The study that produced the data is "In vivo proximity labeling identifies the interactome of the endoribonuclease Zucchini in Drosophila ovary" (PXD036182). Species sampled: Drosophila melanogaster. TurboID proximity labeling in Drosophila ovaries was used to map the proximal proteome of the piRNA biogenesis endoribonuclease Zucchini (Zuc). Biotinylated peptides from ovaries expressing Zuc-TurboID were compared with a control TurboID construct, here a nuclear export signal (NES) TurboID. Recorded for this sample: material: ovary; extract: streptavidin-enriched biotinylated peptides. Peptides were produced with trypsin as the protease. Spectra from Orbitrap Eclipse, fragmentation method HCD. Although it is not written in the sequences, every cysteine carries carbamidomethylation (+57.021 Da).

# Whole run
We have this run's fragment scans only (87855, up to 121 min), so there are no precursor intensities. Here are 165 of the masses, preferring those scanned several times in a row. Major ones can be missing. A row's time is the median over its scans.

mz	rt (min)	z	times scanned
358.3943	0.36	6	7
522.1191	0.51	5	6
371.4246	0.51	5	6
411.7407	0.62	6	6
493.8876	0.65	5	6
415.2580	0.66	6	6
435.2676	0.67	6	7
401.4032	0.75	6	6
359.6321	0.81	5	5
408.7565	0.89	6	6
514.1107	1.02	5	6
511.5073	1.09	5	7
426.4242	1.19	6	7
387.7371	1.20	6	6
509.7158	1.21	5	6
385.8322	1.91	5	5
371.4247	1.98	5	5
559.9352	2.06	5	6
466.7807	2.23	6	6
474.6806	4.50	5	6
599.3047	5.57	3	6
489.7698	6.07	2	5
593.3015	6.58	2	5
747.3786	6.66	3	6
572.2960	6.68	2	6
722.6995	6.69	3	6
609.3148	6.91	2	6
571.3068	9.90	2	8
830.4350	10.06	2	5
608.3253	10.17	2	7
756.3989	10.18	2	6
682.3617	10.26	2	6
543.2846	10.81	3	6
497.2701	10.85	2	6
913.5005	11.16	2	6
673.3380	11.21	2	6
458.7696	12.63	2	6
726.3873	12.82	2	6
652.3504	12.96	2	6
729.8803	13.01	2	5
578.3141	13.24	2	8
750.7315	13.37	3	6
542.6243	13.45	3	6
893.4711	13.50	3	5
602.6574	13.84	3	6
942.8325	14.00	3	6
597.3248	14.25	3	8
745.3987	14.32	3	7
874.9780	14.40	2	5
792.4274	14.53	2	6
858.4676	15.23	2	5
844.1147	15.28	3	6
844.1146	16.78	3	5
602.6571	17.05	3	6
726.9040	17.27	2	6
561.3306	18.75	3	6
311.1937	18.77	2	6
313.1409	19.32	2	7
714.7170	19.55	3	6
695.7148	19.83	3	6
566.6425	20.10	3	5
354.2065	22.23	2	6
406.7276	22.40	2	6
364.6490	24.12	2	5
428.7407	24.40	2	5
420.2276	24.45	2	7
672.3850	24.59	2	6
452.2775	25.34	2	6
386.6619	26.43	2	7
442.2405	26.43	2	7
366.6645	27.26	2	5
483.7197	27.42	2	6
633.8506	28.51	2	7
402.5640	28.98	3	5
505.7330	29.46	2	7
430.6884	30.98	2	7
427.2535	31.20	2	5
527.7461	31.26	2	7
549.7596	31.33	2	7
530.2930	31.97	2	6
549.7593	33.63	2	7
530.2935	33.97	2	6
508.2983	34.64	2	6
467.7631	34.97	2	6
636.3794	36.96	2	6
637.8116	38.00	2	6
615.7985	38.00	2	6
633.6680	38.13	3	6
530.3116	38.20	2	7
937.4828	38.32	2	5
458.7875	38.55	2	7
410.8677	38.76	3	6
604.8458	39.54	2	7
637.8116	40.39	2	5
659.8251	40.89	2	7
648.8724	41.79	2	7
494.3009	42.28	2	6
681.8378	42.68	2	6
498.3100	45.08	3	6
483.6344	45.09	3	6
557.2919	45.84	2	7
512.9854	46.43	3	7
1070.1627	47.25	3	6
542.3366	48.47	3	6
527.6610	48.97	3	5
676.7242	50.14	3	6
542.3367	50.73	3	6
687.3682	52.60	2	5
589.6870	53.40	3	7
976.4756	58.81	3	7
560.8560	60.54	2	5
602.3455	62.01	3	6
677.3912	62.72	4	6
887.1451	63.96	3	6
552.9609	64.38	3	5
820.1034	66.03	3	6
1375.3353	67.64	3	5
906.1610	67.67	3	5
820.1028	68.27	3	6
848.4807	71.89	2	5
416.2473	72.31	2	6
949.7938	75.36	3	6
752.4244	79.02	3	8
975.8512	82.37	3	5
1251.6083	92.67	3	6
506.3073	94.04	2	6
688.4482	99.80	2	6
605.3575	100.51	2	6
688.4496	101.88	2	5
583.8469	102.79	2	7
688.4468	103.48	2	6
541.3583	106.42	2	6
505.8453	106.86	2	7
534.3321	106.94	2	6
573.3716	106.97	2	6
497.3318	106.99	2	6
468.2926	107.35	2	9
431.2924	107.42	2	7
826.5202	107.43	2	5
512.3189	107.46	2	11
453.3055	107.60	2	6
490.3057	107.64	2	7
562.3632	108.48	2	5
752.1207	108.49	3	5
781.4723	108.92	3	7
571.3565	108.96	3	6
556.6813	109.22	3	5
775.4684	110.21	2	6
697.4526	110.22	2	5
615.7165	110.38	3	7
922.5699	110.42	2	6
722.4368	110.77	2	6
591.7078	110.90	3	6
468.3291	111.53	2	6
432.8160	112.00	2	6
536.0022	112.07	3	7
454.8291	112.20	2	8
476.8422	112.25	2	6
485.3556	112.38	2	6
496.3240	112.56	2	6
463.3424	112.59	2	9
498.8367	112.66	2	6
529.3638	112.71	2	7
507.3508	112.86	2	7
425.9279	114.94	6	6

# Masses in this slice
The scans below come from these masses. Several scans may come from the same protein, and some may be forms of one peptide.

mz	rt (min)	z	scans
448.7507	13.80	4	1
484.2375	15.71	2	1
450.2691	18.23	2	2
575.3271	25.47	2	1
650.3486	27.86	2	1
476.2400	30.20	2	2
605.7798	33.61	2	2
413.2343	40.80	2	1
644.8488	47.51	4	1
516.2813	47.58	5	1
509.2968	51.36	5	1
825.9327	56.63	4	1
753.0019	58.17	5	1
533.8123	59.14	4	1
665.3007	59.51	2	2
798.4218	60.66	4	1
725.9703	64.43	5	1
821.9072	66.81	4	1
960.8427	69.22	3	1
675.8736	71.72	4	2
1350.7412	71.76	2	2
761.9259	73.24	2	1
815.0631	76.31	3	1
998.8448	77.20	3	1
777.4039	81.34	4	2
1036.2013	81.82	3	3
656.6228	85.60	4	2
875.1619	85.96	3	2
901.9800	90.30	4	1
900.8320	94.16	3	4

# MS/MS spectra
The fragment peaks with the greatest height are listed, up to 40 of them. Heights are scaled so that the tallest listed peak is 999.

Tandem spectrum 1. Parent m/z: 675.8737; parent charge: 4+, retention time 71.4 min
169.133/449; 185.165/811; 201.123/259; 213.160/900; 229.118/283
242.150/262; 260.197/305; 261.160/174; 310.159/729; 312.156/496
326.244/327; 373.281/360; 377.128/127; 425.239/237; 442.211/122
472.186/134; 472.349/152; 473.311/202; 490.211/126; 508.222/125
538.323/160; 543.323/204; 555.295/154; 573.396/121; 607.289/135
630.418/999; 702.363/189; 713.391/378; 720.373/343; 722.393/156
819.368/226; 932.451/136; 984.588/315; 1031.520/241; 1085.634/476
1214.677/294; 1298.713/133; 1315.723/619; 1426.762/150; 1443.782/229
Proposed sequence: IVIFSCPVDIIQTETK[+226.0776]GTVLIK
Match confidence: very likely, 90%
Lower-ranked matches: none close
Source protein: T-complex protein 1 subunit theta (CCT8, Q7K3J0)
Fragment annotation:
  260.197 y_2
  373.281 y_3
  472.349 y_4
  573.396 y_5
  630.418 y_6
  984.588 y_7
  1085.634 y_8
  543.323 y_8++
  1214.677 y_9
  1315.723 y_10
  1443.782 y_11
  722.393 y_11++
  213.160 b_2
  326.244 b_3
  473.311 b_4
  720.373 b_6
  1031.520 b_9
  1298.713 y_10-NH3
  1426.762 y_11-NH3
  713.391 y_11-H2O++
  702.363 b_6-H2O
  185.165 a_2
  201.123 int(TV)
  229.118 int(DI)
  242.150 int(IQ)
  261.160 int(IF)
  312.156 int(PVD)
  425.239 int(PVDI)
  472.186 int(CPVD)
  508.222 int(IFSC)
  538.323 int(PVDII)

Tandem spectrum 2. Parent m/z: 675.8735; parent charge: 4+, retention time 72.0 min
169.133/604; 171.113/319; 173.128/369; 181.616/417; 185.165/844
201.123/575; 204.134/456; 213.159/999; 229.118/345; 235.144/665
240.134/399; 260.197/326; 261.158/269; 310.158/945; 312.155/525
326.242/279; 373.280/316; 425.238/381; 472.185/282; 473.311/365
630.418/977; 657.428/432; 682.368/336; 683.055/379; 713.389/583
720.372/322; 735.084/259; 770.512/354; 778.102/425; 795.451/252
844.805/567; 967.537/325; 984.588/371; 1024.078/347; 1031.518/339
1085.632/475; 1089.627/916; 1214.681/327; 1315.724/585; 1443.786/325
The same precursor as scan 1. Recurring here: that scan's y_2, y_3, y_6, y_7, y_8, y_9, y_10 and y_11.
Proposed sequence: IVIFSCPVDIIQTETK[+226.0776]GTVLIK
Match confidence: very likely, 90%
Lower-ranked matches: none close
Source protein: T-complex protein 1 subunit theta (CCT8, Q7K3J0)
Fragment annotation:
  260.197 y_2
  373.280 y_3
  630.418 y_6
  984.588 y_7
  1085.632 y_8
  1214.681 y_9
  1315.724 y_10
  1443.786 y_11
  213.159 b_2
  326.242 b_3
  473.311 b_4
  720.372 b_6
  1031.518 b_9
  713.389 y_11-H2O++
  185.165 a_2
  173.128 int(TV-CO)
  201.123 int(TV)
  229.118 int(DI)
  261.158 int(IF)
  312.155 int(PVD)
  425.238 int(PVDI)
  472.185 int(CPVD)

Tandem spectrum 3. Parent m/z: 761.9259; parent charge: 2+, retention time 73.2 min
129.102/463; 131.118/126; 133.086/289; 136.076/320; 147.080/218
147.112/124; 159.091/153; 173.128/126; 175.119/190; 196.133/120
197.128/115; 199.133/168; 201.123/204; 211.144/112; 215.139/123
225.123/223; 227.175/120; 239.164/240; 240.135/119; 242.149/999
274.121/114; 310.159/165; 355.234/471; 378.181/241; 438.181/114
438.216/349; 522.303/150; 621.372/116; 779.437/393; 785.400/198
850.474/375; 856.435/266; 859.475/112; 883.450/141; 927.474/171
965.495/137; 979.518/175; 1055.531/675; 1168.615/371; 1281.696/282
Proposed sequence: LQLLGAAAFFIACK
Match confidence: near certain, 99%
Lower-ranked matches: none close
Source protein: G2/mitotic-specific cyclin-B3 (CycB3, Q9I7I0)
Fragment annotation:
  147.112 y_1
  378.181 y_3
  785.400 y_6
  856.435 y_7
  927.474 y_8
  1055.531 y_10
  1168.615 y_11
  1281.696 y_12
  242.149 b_2
  355.234 b_3
  129.102 y_1-H2O
  225.123 b_2-NH3
  227.175 int(LL)

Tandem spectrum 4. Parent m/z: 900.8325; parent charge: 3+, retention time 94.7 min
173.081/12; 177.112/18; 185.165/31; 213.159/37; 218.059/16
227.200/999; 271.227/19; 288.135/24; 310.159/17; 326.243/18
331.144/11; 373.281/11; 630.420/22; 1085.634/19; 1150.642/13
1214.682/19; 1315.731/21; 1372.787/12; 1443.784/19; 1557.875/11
Proposed sequence: IVIFSCPVDIIQTETK[+226.0776]GTVLIK
Match confidence: toss-up, 40%
Lower-ranked matches: other (toss-up, 60%)
Source protein: T-complex protein 1 subunit theta (CCT8, Q7K3J0), if the peptide is right
Fragment annotation:
  373.281 y_3
  630.420 y_6
  1085.634 y_8
  1214.682 y_9
  1315.731 y_10
  1443.784 y_11
  213.159 b_2
  326.243 b_3
  185.165 a_2

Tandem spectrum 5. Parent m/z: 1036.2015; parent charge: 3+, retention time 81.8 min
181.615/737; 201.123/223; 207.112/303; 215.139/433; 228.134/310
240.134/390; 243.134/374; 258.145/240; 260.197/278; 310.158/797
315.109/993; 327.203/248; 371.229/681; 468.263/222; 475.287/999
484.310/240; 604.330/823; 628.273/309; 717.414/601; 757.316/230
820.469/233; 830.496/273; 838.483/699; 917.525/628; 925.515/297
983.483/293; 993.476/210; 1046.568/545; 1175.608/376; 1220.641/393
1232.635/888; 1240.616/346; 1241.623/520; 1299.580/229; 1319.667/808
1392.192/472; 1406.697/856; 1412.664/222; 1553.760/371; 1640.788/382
Proposed sequence: GTVLIK[+226.0776]SADELLSFSSGEESLLESQIK
Match confidence: very likely, 90%
Lower-ranked matches: none close
Source protein: T-complex protein 1 subunit theta (CCT8, Q7K3J0)
Fragment annotation:
  260.197 y_2
  475.287 y_4
  604.330 y_5
  717.414 y_6
  830.496 y_7
  917.525 y_8
  1046.568 y_9
  1175.608 y_10
  1232.635 y_11
  1319.667 y_12
  1406.697 y_13
  1553.760 y_14
  1640.788 y_15
  258.145 b_3
  371.229 b_4
  484.310 b_5
  838.483 b_6
  925.515 b_7
  1240.616 b_10
  240.134 b_3-H2O
  820.469 b_6-H2O
  201.123 int(TV)
  215.139 int(EL-CO)
  243.134 int(EL)
  468.263 int(IK[+226.0776])
  628.273 int(K[+226.0776]SAD)
  1241.623 b_10 isotope

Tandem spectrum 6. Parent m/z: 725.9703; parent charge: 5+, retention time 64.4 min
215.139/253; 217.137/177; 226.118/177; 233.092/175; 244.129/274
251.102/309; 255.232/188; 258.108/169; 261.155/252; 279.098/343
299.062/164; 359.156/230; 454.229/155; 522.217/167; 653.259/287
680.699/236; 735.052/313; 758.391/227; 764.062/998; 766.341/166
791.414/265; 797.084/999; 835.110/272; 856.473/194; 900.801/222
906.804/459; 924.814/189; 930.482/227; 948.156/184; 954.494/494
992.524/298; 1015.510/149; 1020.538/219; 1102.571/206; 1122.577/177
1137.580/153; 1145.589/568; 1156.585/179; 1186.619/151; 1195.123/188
Proposed sequence: YDSGVMLAADTLVSYGSMARYQNIERVFKVNK
Match confidence: very likely, 90%
Lower-ranked matches: none close
Source protein: Proteasome subunit beta type-4 (Prosbeta7, Q9VNA5)
Fragment annotation:
  261.155 y_2
  1020.538 y_17++
  680.699 y_17+++
  735.052 y_18+++
  1145.589 y_19++
  764.062 y_19+++
  1195.123 y_20++
  797.084 y_20+++
  906.804 y_23+++
  930.482 y_24+++
  279.098 b_2
  522.217 b_5
  653.259 b_6
  766.341 b_7
  244.129 y_2-NH3
  1186.619 y_20-NH3++
  251.102 a_2
  215.139 int(TL)
  258.108 int(AAD)
  359.156 int(DSGV)

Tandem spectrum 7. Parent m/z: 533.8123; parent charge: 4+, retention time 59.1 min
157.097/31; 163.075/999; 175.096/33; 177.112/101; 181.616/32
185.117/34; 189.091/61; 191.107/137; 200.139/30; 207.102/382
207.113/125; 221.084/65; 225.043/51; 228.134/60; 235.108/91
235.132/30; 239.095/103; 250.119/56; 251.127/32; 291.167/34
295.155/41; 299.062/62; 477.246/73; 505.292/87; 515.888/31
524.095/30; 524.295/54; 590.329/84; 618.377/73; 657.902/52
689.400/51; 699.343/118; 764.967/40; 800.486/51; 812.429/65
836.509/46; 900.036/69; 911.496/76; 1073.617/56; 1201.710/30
Proposed sequence: YAVGAAATILKVDQIIMAKR
Match confidence: very likely, 90%
Lower-ranked matches: none close
Source protein: T-complex protein 1 subunit theta (CCT8, Q7K3J0)
Fragment annotation:
  505.292 y_4
  618.377 y_5
  1073.617 y_9
  1201.710 y_10
  657.902 y_11++
  764.967 y_13++
  800.486 y_14++
  900.036 y_17++
  235.108 b_2
  207.113 a_2

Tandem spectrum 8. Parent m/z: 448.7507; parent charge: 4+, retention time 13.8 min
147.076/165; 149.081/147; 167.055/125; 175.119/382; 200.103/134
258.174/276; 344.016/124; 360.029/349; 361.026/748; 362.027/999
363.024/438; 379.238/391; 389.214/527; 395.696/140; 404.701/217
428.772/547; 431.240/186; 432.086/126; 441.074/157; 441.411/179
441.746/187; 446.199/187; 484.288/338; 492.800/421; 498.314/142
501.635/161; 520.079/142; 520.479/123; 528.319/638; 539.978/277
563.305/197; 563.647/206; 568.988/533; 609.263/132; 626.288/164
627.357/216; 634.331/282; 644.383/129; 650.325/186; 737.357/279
Proposed sequence: SSDRYKAQVIEALRR
Match confidence: near certain, 99%
Lower-ranked matches: none close
Source protein: Large ribosomal subunit protein uL16 (RpL10, O61231)
Fragment annotation:
  175.119 y_1
  258.174 y_4++
  644.383 y_5
  379.238 y_6++
  428.772 y_7++
  492.800 y_8++
  528.319 y_9++
  501.635 y_12+++
  539.978 y_13+++
  568.988 y_14+++
  446.199 b_4
  609.263 b_5
  737.357 b_6
  404.701 b_7++
  498.314 y_4-NH3
  627.357 y_5-NH3
  484.288 y_8-NH3++
  395.696 b_7-H2O++
  147.076 a_2
  200.103 int(AQ)

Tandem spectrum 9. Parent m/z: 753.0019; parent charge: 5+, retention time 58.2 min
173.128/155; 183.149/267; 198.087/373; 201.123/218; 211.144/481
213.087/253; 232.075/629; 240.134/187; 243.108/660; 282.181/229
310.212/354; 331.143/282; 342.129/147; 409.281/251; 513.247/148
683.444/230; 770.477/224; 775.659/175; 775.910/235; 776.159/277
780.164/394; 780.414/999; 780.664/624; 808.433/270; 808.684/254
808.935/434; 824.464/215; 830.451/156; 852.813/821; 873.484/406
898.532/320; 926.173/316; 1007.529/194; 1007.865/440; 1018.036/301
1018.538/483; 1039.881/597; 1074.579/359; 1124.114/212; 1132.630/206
Proposed sequence: ACVSILPDEGTFNVDNIRICKILGSGLTKSEVVR
Match confidence: toss-up, 60%
Lower-ranked matches: other (toss-up, 40%)
Source protein: T-complex protein 1 subunit theta (CCT8, Q7K3J0), if the peptide is right
Fragment annotation:
  1132.630 y_11
  824.464 y_22+++
  873.484 y_23+++
  926.173 y_25+++
  1007.529 y_27+++
  1039.881 y_28+++
  232.075 b_2
  331.143 b_3
  513.247 b_5-H2O
  342.129 int(PDE)
  1007.865 y_27+++ isotope

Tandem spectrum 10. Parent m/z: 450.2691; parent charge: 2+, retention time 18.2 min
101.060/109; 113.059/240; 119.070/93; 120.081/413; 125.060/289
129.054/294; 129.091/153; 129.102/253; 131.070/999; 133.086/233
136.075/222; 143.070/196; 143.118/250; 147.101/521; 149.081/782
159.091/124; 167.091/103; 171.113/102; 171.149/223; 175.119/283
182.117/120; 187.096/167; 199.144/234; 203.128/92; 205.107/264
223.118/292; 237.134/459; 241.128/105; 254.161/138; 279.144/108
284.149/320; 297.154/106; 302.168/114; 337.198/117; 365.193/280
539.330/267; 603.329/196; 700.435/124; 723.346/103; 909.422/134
Proposed sequence: AQVIEALR
Match confidence: very likely, 90%
Lower-ranked matches: none close
Source protein: Large ribosomal subunit protein uL16 (RpL10, O61231)
Fragment annotation:
  175.119 y_1
  700.435 y_6

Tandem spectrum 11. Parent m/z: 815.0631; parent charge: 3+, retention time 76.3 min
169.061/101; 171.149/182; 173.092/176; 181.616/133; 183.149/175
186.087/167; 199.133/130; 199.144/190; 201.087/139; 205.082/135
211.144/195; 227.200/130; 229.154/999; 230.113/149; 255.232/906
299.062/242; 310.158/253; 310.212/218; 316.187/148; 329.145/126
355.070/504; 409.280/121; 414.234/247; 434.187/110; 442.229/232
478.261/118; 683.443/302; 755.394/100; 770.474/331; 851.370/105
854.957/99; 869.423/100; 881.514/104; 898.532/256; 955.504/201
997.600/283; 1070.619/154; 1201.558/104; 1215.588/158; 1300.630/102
Proposed sequence: unassigned

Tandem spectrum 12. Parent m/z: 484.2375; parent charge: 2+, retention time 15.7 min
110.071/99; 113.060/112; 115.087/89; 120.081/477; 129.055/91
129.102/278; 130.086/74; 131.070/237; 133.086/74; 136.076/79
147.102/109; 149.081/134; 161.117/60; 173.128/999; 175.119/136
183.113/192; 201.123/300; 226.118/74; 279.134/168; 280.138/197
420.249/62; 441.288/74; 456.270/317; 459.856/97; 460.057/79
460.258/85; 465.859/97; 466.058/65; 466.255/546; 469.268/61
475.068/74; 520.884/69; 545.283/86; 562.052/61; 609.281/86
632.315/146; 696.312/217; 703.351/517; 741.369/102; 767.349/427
Proposed sequence: SLASWM[+15.9949]TR
Match confidence: near certain, 98%
Lower-ranked matches: none close
Source protein: Proteasome subunit beta type-4 (Prosbeta7, Q9VNA5)
Fragment annotation:
  175.119 y_1
  609.281 y_4
  696.312 y_5
  767.349 y_6
  201.123 b_2
  545.283 y_4-CH4SO
  632.315 y_5-CH4SO
  703.351 y_6-CH4SO
  183.113 b_2-H2O
  173.128 a_2

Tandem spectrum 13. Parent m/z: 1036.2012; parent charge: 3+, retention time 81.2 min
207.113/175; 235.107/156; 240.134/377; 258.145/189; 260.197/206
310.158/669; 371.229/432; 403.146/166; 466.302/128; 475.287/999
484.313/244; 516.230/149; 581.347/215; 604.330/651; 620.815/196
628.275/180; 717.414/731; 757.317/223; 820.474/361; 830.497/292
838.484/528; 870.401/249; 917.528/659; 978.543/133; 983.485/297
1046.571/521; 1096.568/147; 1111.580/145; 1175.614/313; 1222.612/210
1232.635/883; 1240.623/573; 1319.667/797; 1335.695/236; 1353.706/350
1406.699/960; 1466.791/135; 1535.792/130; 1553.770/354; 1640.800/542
The same precursor as scan 5. The peaks in common include that scan's y_8, y_9, y_10, y_11, y_12, y_13, y_14 and y_15.
Proposed sequence: GTVLIK[+226.0776]SADELLSFSSGEESLLESQIK
Match confidence: very likely, 90%
Lower-ranked matches: none close
Source protein: T-complex protein 1 subunit theta (CCT8, Q7K3J0)
Fragment annotation:
  260.197 y_2
  475.287 y_4
  604.330 y_5
  717.414 y_6
  830.497 y_7
  917.528 y_8
  1046.571 y_9
  1175.614 y_10
  1232.635 y_11
  1319.667 y_12
  1406.699 y_13
  1553.770 y_14
  1640.800 y_15
  258.145 b_3
  371.229 b_4
  484.313 b_5
  838.484 b_6
  1111.580 b_9
  1240.623 b_10
  620.815 b_10++
  1353.706 b_11
  1466.791 b_12
  240.134 b_3-H2O
  466.302 b_5-H2O
  820.474 b_6-H2O
  978.543 b_8-H2O
  1222.612 b_10-H2O
  1335.695 b_11-H2O
  207.113 int(SF-CO)
  235.107 int(SF)
  403.146 int(SADE)
  581.347 int(LIK[+226.0776])
  628.275 int(K[+226.0776]SAD)

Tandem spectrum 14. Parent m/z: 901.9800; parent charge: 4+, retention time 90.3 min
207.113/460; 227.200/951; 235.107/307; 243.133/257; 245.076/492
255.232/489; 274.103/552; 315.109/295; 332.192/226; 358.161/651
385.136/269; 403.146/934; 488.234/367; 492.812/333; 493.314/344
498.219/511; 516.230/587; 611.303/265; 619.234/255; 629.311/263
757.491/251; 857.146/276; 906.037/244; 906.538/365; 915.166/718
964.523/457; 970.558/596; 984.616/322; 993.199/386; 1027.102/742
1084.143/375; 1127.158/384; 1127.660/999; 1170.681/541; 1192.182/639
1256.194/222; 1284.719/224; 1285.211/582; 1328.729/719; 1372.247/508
Proposed sequence: SADELLSFSSGEESLLESQIKAIADAGVKVVVAGGK
Match confidence: very likely, 90%
Lower-ranked matches: none close
Source protein: T-complex protein 1 subunit theta (CCT8, Q7K3J0)
Fragment annotation:
  332.192 y_4
  757.491 y_8
  984.616 y_11
  492.812 y_11++
  1170.681 y_13
  906.037 y_19++
  970.558 y_20++
  1027.102 y_21++
  1127.158 y_23++
  1256.194 y_25++
  1284.719 y_26++
  274.103 b_3
  403.146 b_4
  516.230 b_5
  629.311 b_6
  385.136 b_4-H2O
  498.219 b_5-H2O
  611.303 b_6-H2O
  488.234 a_5
  207.113 int(SF-CO)
  235.107 int(SF)
  243.133 int(EL)
  245.076 int(DE)
  358.161 int(DEL)
  493.314 y_11++ isotope
  906.538 y_19++ isotope
  1127.660 y_23++ isotope
  1285.211 y_26++ isotope

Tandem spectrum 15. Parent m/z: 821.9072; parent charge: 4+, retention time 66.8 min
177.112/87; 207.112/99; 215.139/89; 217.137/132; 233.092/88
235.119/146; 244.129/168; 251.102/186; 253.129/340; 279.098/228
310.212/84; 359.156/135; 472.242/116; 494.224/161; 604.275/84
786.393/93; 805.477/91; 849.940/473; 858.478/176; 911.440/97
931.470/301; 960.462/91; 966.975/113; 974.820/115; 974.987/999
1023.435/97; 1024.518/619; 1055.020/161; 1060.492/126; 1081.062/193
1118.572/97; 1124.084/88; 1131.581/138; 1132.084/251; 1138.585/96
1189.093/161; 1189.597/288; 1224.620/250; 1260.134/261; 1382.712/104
Compared with scan 6, this peptide measures about 341.22 Da lighter. Shared peaks include that scan's b_2. Moved by the same mass, divided by the ion's charge: scan 6's y_17++ to 849.940 (y_14++ here), y_19++ to 974.987 (y_16++ here), y_20++ to 1024.518 (y_17++ here).
Proposed sequence: YDSGVMLAADTLVSYGSMARYQNIERVFK
Match confidence: very likely, 90%
Lower-ranked matches: none close
Source protein: Proteasome subunit beta type-4 (Prosbeta7, Q9VNA5)
Fragment annotation:
  849.940 y_14++
  931.470 y_15++
  974.987 y_16++
  1024.518 y_17++
  1081.062 y_18++
  1131.581 y_19++
  1189.093 y_20++
  1224.620 y_21++
  1260.134 y_22++
  279.098 b_2
  1023.435 b_10
  251.102 a_2
  215.139 int(TL)
  244.129 int(SGV)
  359.156 int(DSGV)
  1132.084 y_19++ isotope
  1189.597 y_20++ isotope

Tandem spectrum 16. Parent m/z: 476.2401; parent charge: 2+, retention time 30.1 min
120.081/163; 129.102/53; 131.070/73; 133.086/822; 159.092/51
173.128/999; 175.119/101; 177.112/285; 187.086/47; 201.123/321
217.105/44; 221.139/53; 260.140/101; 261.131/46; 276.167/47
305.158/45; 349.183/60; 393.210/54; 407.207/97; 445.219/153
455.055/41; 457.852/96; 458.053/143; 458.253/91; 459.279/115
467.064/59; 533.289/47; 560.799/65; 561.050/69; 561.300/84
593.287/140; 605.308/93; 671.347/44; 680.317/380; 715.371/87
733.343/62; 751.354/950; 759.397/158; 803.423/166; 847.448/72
Compared with scan 12, this peptide measures about 15.99 Da lighter. Shared peaks include scan 12's b_2 and y_1. Shifted by that mass: scan 12's y_4 to 593.287, y_5 to 680.317, y_6 to 751.354.
Proposed sequence: SLASWMTR
Match confidence: near certain, 99%
Lower-ranked matches: none close
Source protein: Proteasome subunit beta type-4 (Prosbeta7, Q9VNA5)
Fragment annotation:
  175.119 y_1
  276.167 y_2
  407.207 y_3
  593.287 y_4
  680.317 y_5
  751.354 y_6
  201.123 b_2
  733.343 y_6-H2O
  173.128 a_2
  159.092 Imm-W

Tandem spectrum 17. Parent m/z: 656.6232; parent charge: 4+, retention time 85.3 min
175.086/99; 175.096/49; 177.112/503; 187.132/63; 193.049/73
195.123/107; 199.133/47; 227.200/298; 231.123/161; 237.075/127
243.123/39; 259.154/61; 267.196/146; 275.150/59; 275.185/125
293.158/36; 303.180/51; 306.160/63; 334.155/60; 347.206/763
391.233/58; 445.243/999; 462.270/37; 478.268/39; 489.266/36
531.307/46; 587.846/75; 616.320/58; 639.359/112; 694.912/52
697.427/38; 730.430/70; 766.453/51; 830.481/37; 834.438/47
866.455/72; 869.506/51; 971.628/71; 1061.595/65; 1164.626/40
Proposed sequence: FWGLKYAVGAAATILKVDQIIM[+15.9949]AK
Match confidence: very likely, 90%
Lower-ranked matches: none close
Source protein: T-complex protein 1 subunit theta (CCT8, Q7K3J0)
Fragment annotation:
  478.268 y_4
  834.438 y_7
  1061.595 y_9
  531.307 y_9++
  587.846 y_10++
  694.912 y_12++
  730.430 y_13++
  334.155 b_2
  866.455 b_7
  1164.626 b_11
  231.123 y_4-NH3++
  869.506 y_8-CH4SO
  306.160 a_2

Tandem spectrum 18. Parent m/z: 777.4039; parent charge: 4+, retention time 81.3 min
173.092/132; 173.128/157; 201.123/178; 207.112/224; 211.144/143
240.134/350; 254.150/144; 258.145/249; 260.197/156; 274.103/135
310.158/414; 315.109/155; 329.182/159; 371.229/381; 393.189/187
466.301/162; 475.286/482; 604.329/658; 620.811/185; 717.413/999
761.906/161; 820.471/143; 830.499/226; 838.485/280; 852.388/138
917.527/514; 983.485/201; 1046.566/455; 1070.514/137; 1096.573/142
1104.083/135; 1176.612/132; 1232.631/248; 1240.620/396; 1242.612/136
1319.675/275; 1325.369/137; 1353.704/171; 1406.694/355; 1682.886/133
Same neutral mass as scan 5, at another charge and at about the same time. Recurring here: that scan's y_5, y_6, y_7, y_8, y_9, y_11, y_12 and y_13.
Proposed sequence: GTVLIK[+226.0776]SADELLSFSSGEESLLESQIK
Match confidence: very likely, 90%
Lower-ranked matches: none close
Source protein: T-complex protein 1 subunit theta (CCT8, Q7K3J0)
Fragment annotation:
  260.197 y_2
  475.286 y_4
  604.329 y_5
  717.413 y_6
  830.499 y_7
  917.527 y_8
  1046.566 y_9
  1232.631 y_11
  1319.675 y_12
  1406.694 y_13
  258.145 b_3
  371.229 b_4
  838.485 b_6
  1240.620 b_10
  620.811 b_10++
  1353.704 b_11
  240.134 b_3-H2O
  466.301 b_5-H2O
  820.471 b_6-H2O
  1682.886 b_14-H2O
  173.128 int(TV-CO)
  201.123 int(TV)
  274.103 int(SAD)
  329.182 int(SQI)

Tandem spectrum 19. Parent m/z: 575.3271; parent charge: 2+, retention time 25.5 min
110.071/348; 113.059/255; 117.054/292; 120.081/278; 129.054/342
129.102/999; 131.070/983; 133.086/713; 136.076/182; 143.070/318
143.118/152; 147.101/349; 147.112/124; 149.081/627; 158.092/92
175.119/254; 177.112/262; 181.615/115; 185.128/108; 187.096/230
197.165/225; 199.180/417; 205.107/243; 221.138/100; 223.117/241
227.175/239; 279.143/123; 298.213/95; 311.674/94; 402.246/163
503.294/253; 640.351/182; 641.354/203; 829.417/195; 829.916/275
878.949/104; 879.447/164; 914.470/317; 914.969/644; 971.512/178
Proposed sequence: none found

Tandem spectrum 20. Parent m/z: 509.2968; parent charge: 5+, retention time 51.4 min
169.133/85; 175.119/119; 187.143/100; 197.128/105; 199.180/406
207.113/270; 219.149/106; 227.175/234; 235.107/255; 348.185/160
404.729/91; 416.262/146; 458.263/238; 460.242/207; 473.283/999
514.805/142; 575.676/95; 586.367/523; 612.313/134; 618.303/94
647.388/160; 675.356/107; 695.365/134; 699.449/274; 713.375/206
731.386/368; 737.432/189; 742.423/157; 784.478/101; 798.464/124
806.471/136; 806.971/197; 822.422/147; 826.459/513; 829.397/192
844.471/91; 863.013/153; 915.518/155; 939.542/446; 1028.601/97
Compared with scan 7, this peptide measures about 410.23 Da heavier. Shared peaks include that scan's b_2. Moved by the same mass, divided by the ion's charge: that scan's y_4 to 915.518 (y_9 here), y_5 to 1028.601 (y_10 here), y_11++ to 863.013 (y_16++ here).
Proposed sequence: YAVGAAATILKVDQIIMAKRAGGPK
Match confidence: very likely, 90%
Lower-ranked matches: none close
Source protein: T-complex protein 1 subunit theta (CCT8, Q7K3J0)
Fragment annotation:
  784.478 y_8
  915.518 y_9
  458.263 y_9++
  1028.601 y_10
  514.805 y_10++
  742.423 y_14++
  806.471 y_15++
  863.013 y_16++
  575.676 y_16+++
  235.107 b_2
  207.113 a_2
  806.971 y_15++ isotope
Likely also present: LRPQMSILLGGLAR (3+, m/z 508.97): y_1 175.119, y_4 416.262, y_5 473.283, y_6 586.367, y_7 699.449, b_6 713.375, b_7 826.459, b_8 939.542

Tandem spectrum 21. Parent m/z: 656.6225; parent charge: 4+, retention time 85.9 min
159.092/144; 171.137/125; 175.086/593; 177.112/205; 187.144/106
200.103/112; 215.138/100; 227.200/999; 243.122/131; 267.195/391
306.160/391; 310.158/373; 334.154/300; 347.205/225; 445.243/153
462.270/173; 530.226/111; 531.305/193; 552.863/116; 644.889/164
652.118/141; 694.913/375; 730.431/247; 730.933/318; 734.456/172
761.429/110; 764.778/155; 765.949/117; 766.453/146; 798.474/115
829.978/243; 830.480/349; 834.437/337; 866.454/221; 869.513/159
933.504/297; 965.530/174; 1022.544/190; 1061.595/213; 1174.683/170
The same precursor as scan 17. Shared peaks include scan 17's b_2, b_7, y_7, y_9, y_9++, y_12++ and y_13++.
Proposed sequence: FWGLKYAVGAAATILKVDQIIM[+15.9949]AK
Match confidence: very likely, 90%
Lower-ranked matches: none close
Source protein: T-complex protein 1 subunit theta (CCT8, Q7K3J0)
Fragment annotation:
  834.437 y_7
  933.504 y_8
  1061.595 y_9
  531.305 y_9++
  1174.683 y_10
  694.913 y_12++
  730.431 y_13++
  765.949 y_14++
  829.978 y_16++
  334.154 b_2
  866.454 b_7
  965.530 b_8
  1022.544 b_9
  869.513 y_8-CH4SO
  306.160 a_2
  652.118 p-H2O++++
  187.144 int(TI-CO)
  200.103 int(GAA)
  215.138 int(TI)
  462.270 int(GLKY)
  159.092 Imm-W
  730.933 y_13++ isotope
  766.453 y_14++ isotope
  830.480 y_16++ isotope

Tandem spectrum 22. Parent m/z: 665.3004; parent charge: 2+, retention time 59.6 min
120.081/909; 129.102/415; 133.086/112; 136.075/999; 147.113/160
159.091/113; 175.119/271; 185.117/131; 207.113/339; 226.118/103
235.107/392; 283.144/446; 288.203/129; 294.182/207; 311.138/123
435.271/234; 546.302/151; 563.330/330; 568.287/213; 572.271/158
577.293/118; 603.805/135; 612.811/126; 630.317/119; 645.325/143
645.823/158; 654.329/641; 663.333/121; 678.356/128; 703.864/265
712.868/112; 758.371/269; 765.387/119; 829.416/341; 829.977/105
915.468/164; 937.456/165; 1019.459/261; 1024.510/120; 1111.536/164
Proposed sequence: FYNFWYDFK
Match confidence: near certain, 99%
Lower-ranked matches: none close
Source protein: LD23875p (Dmel\CG10565, Q9VP77)
Fragment annotation:
  147.113 y_1
  294.182 y_2
  572.271 y_4
  1019.459 y_7
  311.138 b_2
  129.102 y_1-H2O
  283.144 a_2
  120.081 Imm-F
  136.075 Imm-Y
  159.091 Imm-W

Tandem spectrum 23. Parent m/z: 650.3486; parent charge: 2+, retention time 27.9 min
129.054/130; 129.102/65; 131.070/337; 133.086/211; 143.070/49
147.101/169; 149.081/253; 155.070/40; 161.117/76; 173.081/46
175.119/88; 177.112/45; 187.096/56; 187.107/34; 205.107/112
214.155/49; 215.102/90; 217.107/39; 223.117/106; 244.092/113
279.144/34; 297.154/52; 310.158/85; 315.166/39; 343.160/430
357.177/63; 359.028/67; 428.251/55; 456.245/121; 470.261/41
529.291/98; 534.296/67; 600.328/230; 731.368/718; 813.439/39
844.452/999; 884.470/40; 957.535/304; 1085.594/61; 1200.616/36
Proposed sequence: VDQIIMAK[+226.0776]R
Match confidence: very likely, 90%
Lower-ranked matches: none close
Source protein: T-complex protein 1 subunit theta (CCT8, Q7K3J0)
Fragment annotation:
  175.119 y_1
  529.291 y_2
  600.328 y_3
  731.368 y_4
  844.452 y_5
  957.535 y_6
  1085.594 y_7
  1200.616 y_8
  215.102 b_2
  343.160 b_3
  456.245 b_4
  187.107 a_2
  315.166 a_3
  428.251 a_4
  244.092 int(DQ)
  357.177 int(DQI)
  470.261 int(DQII)

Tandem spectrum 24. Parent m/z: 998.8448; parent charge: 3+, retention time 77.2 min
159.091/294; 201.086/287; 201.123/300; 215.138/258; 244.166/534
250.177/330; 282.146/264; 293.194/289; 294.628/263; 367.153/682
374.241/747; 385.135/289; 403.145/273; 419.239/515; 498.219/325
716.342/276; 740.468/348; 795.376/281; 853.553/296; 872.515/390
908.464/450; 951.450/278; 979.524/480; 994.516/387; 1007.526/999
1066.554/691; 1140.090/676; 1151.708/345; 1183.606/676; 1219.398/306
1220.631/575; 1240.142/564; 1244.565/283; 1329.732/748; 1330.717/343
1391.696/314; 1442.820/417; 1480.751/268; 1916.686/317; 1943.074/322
Compared with scan 14, the neutral mass is about 610.38 Da lighter. The peaks in common include scan 14's b_4. Shifted by that mass, divided by the ion's charge: that scan's y_11 to 374.241 (y_4 here), y_26++ to 979.524 (y_19++ here).
Proposed sequence: SADELLSFSSGEESLLESQIKAIADAGVK
Match confidence: very likely, 90%
Lower-ranked matches: none close
Source protein: T-complex protein 1 subunit theta (CCT8, Q7K3J0)
Fragment annotation:
  374.241 y_4
  872.515 y_9
  1329.732 y_13
  1442.820 y_14
  979.524 y_19++
  1066.554 y_21++
  1140.090 y_22++
  1183.606 y_23++
  1240.142 y_24++
  403.145 b_4
  716.342 b_7
  385.135 b_4-H2O
  498.219 b_5-H2O

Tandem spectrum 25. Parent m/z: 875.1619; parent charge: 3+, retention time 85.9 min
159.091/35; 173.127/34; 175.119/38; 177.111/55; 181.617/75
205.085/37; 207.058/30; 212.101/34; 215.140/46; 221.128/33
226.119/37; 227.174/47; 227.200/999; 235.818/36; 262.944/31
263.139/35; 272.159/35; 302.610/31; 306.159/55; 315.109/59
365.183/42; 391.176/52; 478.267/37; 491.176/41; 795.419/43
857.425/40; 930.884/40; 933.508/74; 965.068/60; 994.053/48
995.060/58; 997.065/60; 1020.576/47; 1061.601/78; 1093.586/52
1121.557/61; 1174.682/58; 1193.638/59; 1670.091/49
The same neutral mass as scan 21, in a different charge state and at about the same time. Shared peaks include that scan's y_8, y_9 and y_10.
Proposed sequence: FWGLKYAVGAAATILKVDQIIM[+15.9949]AK
Match confidence: very likely, 90%
Lower-ranked matches: none close
Source protein: T-complex protein 1 subunit theta (CCT8, Q7K3J0)
Fragment annotation:
  365.183 y_3
  478.267 y_4
  933.508 y_8
  1061.601 y_9
  1174.682 y_10
  391.176 b_3
  795.419 b_6
  1093.586 b_10
  306.159 a_2
  159.091 Imm-W

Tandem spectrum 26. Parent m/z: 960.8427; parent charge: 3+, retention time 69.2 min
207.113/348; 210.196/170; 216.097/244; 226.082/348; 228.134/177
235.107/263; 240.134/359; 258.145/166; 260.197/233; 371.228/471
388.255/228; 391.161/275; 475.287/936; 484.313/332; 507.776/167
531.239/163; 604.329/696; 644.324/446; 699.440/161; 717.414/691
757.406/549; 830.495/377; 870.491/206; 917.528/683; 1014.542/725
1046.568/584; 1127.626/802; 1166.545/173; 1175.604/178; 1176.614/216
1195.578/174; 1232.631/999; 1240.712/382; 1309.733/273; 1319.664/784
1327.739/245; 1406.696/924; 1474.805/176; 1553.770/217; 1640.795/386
Compared with scan 13, this peptide measures about 226.08 Da lighter. Shared peaks include that scan's y_8, y_9, y_10, y_11, y_12, y_13, y_14 and y_15. Shifted by that mass, divided by the ion's charge: that scan's b_10 to 1014.542, b_10++ to 507.776, b_11 to 1127.626, b_12 to 1240.712.
Proposed sequence: GTVLIKSADELLSFSSGEESLLESQIK
Match confidence: near certain, 99%
Lower-ranked matches: none close
Source protein: T-complex protein 1 subunit theta (CCT8, Q7K3J0)
Fragment annotation:
  260.197 y_2
  388.255 y_3
  475.287 y_4
  604.329 y_5
  717.414 y_6
  830.495 y_7
  917.528 y_8
  1046.568 y_9
  1175.604 y_10
  1232.631 y_11
  1319.664 y_12
  1406.696 y_13
  1553.770 y_14
  1640.795 y_15
  258.145 b_3
  371.228 b_4
  484.313 b_5
  699.440 b_7
  1014.542 b_10
  507.776 b_10++
  1127.626 b_11
  1240.712 b_12
  1327.739 b_13
  1474.805 b_14
  240.134 b_3-H2O
  1309.733 b_13-H2O
  207.113 int(SF-CO)
  216.097 int(SQ)
  235.107 int(SF)
  1176.614 y_10 isotope

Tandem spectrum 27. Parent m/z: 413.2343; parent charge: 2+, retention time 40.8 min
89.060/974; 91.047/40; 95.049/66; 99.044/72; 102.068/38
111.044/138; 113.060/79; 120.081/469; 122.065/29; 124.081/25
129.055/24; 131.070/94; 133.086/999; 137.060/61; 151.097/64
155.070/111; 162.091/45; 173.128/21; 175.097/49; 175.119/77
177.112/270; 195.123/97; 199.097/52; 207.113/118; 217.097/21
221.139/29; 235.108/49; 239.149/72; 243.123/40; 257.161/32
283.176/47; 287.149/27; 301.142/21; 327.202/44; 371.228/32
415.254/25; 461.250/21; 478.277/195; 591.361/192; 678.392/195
Proposed sequence: FSLGFVR
Match confidence: near certain, 99%
Lower-ranked matches: none close
Source protein: Probable RNA helicase armi (armi, Q6J5K9)
Fragment annotation:
  175.119 y_1
  478.277 y_4
  591.361 y_5
  678.392 y_6
  235.108 b_2
  257.161 y_2-NH3
  461.250 y_4-NH3
  217.097 b_2-H2O
  207.113 a_2
  120.081 Imm-F

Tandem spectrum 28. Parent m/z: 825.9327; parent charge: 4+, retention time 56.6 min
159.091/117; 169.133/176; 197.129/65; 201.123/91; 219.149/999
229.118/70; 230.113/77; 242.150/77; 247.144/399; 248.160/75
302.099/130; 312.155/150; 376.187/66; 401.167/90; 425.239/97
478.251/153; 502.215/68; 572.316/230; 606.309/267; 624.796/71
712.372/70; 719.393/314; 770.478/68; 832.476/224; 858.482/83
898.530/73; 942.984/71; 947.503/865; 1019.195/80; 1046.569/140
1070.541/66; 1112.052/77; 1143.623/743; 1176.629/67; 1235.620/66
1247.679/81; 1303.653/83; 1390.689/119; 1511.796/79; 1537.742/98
Proposed sequence: FVEGDVTYAEKAKIVIFSCPVDIIQTETK
Match confidence: very likely, 90%
Lower-ranked matches: none close
Source protein: T-complex protein 1 subunit theta (CCT8, Q7K3J0)
Fragment annotation:
  248.160 y_2
  478.251 y_4
  606.309 y_5
  719.393 y_6
  832.476 y_7
  947.503 y_8
  1046.569 y_9
  1143.623 y_10
  572.316 y_10++
  1303.653 y_11
  1390.689 y_12
  1537.742 y_13
  247.144 b_2
  376.187 b_3
  1070.541 b_19-H2O++
  219.149 a_2
  169.133 int(PV-CO)
  197.129 int(PV)
  201.123 int(VT)
  229.118 int(VE)
  230.113 int(QT)
  242.150 int(IQ)
  302.099 int(EGD)
  312.155 int(PVD)
  401.167 int(VEGD)
  425.239 int(PVDI)

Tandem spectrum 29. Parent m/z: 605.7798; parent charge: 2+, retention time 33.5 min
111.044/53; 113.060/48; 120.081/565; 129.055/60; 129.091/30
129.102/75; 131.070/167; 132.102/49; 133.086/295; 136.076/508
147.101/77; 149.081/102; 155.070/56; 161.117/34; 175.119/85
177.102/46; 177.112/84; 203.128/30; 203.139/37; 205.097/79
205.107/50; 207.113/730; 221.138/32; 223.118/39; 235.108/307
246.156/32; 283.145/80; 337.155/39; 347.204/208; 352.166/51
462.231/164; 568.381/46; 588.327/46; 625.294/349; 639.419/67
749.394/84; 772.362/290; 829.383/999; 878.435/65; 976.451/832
Proposed sequence: unknown

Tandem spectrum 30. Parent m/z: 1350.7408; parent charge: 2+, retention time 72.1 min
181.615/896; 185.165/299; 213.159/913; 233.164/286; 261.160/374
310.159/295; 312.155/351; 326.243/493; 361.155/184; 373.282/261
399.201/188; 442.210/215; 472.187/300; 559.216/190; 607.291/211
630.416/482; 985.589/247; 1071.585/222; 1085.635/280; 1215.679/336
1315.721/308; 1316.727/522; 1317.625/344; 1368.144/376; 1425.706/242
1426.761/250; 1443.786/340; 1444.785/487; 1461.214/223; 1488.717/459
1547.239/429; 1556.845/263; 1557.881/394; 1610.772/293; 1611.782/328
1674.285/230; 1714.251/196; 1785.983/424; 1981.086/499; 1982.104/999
Proposed sequence: IVIFSCPVDIIQTETK[+226.0776]GTVLIK
Match confidence: toss-up, 40%
Lower-ranked matches: other (toss-up, 60%)
Source protein: T-complex protein 1 subunit theta (CCT8, Q7K3J0), if the peptide is right
Fragment annotation:
  373.282 y_3
  630.416 y_6
  1085.635 y_8
  1315.721 y_10
  1443.786 y_11
  1981.086 y_16
  213.159 b_2
  326.243 b_3
  1426.761 y_11-NH3
  185.165 a_2
  312.155 int(PVD)
  472.187 int(CPVD)
  1444.785 y_11 isotope
  1982.104 y_16 isotope

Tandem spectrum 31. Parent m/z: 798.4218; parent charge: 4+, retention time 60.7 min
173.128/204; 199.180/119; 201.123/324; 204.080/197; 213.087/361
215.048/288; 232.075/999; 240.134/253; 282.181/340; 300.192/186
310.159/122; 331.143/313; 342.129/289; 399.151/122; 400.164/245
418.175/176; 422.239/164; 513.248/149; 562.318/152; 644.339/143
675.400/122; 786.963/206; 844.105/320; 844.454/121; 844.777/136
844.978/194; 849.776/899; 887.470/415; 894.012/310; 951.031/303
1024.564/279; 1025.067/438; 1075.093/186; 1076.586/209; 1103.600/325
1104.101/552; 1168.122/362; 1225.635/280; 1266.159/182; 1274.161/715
Proposed sequence: ACVSILPDEGTFNVDNIRICKILGSGLTK
Match confidence: near certain, 99%
Lower-ranked matches: none close
Source protein: T-complex protein 1 subunit theta (CCT8, Q7K3J0)
Fragment annotation:
  562.318 y_6
  675.400 y_7
  786.963 y_14++
  894.012 y_16++
  951.031 y_17++
  1024.564 y_18++
  1075.093 y_19++
  1103.600 y_20++
  1168.122 y_21++
  1225.635 y_22++
  1274.161 y_23++
  849.776 y_23+++
  887.470 y_24+++
  232.075 b_2
  331.143 b_3
  418.175 b_4
  644.339 b_6
  201.123 y_4-NH3++
  400.164 b_4-H2O
  513.248 b_5-H2O
  204.080 a_2
  213.087 int(PD)
  282.181 int(VSI-H2O)
  300.192 int(VSI)
  342.129 int(PDE)
  399.151 int(PDEG)
  1025.067 y_18++ isotope
  1104.101 y_20++ isotope

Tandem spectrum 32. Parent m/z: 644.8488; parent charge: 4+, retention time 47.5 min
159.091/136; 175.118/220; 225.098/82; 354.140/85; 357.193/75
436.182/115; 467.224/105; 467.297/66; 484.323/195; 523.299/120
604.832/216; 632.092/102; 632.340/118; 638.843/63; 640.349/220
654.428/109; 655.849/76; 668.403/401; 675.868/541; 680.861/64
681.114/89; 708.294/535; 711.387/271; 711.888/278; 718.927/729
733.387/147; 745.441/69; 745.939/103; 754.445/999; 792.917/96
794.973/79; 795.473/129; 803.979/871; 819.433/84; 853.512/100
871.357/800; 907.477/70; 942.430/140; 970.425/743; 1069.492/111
Proposed sequence: GRSYEDYVVATGFARHLAVPLVR
Match confidence: very likely, 90%
Lower-ranked matches: none close
Source protein: Proteasome subunit beta type-4 (Prosbeta7, Q9VNA5)
Fragment annotation:
  175.118 y_1
  484.323 y_4
  654.428 y_6
  668.403 y_12++
  718.927 y_13++
  754.445 y_14++
  803.979 y_15++
  853.512 y_16++
  708.294 b_6
  871.357 b_7
  436.182 b_7++
  970.425 b_8
  1069.492 b_9
  467.297 y_4-NH3
  745.441 y_14-H2O++
  745.939 y_14-NH3++
  794.973 y_15-H2O++
  795.473 y_15-NH3++
  942.430 a_8
  640.349 p-H2O++++

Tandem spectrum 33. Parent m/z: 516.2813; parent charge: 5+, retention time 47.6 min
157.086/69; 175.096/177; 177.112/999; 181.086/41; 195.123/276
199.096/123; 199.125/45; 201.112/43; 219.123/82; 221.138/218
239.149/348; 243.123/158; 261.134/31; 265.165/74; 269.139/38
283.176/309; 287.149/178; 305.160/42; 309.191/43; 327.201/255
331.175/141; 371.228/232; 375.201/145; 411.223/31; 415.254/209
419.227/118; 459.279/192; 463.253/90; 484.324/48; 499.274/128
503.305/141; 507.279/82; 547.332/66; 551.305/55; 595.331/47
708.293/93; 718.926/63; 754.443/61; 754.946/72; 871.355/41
Proposed sequence: GRSYEDYVVATGFARHLAVPLVR with an M+1 precursor
Match confidence: toss-up, 60%
Lower-ranked matches: other (toss-up, 40%)
Source protein: Proteasome subunit beta type-4 (Prosbeta7, Q9VNA5), if the peptide is right
Fragment annotation:
  484.324 y_4
  718.926 y_13++
  754.443 y_14++
  708.293 b_6
  871.355 b_7
  754.946 y_14++ isotope

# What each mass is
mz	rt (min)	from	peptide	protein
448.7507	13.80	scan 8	SSDRYKAQVIEALRR	RpL10
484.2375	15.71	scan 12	SLASWM[+15.9949]TR	Prosbeta7
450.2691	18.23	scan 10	AQVIEALR	RpL10
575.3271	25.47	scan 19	unlabelled	-
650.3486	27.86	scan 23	VDQIIMAK[+226.0776]R	CCT8
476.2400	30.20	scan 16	SLASWMTR	Prosbeta7
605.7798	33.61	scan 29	unlabelled	-
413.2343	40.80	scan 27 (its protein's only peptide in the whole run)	FSLGFVR	armi (rests on one peptide)
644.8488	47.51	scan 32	GRSYEDYVVATGFARHLAVPLVR	Prosbeta7
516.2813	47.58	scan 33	GRSYEDYVVATGFARHLAVPLVR with an M+1 precursor (uncertain)	Prosbeta7, if the peptide is right
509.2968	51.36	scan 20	YAVGAAATILKVDQIIMAKRAGGPK	CCT8
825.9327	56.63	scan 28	FVEGDVTYAEKAKIVIFSCPVDIIQTETK	CCT8
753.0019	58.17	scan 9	ACVSILPDEGTFNVDNIRICKILGSGLTKSEVVR (uncertain)	CCT8, if the peptide is right
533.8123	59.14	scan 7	YAVGAAATILKVDQIIMAKR	CCT8
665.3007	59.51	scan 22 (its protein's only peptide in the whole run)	FYNFWYDFK	LD23875p (Q9VP77) (rests on one peptide)
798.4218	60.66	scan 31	ACVSILPDEGTFNVDNIRICKILGSGLTK	CCT8
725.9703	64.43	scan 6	YDSGVMLAADTLVSYGSMARYQNIERVFKVNK	Prosbeta7
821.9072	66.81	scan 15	YDSGVMLAADTLVSYGSMARYQNIERVFK	Prosbeta7
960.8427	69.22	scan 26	GTVLIKSADELLSFSSGEESLLESQIK	CCT8
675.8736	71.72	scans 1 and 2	IVIFSCPVDIIQTETK[+226.0776]GTVLIK	CCT8
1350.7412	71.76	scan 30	IVIFSCPVDIIQTETK[+226.0776]GTVLIK (only a guess)	CCT8, if the peptide is right
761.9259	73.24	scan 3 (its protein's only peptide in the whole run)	LQLLGAAAFFIACK	CycB3 (rests on one peptide)
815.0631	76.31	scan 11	unlabelled	-
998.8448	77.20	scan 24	SADELLSFSSGEESLLESQIKAIADAGVK	CCT8
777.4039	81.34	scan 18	GTVLIK[+226.0776]SADELLSFSSGEESLLESQIK	CCT8
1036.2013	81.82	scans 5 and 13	GTVLIK[+226.0776]SADELLSFSSGEESLLESQIK	CCT8
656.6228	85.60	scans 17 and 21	FWGLKYAVGAAATILKVDQIIM[+15.9949]AK	CCT8
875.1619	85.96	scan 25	FWGLKYAVGAAATILKVDQIIM[+15.9949]AK	CCT8
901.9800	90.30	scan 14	SADELLSFSSGEESLLESQIKAIADAGVKVVVAGGK	CCT8
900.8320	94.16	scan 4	IVIFSCPVDIIQTETK[+226.0776]GTVLIK (only a guess)	CCT8, if the peptide is right

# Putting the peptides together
- Scans 1, 2, 5, 7, 13, 14, 17, 18, 20, 21, 23, 24, 25, 26, 28 and 31: 10 peptides of T-complex protein 1 subunit theta (CCT8, Q7K3J0). These scans cover residues 186-214, 226-296 and 506-535 of its 546 residues. Scans 4, 9 and 30 may belong here too.
- Scans 6, 12, 15, 16 and 32: 4 peptides of Proteasome subunit beta type-4 (Prosbeta7, Q9VNA5). These scans cover residues 65-96, 136-143 and 179-201 of its 268 residues. Scan 33 may belong here too.
- Scans 8 and 10: 2 peptides of Large ribosomal subunit protein uL16 (RpL10, O61231). These scans cover residues 140-154 of its 218 residues.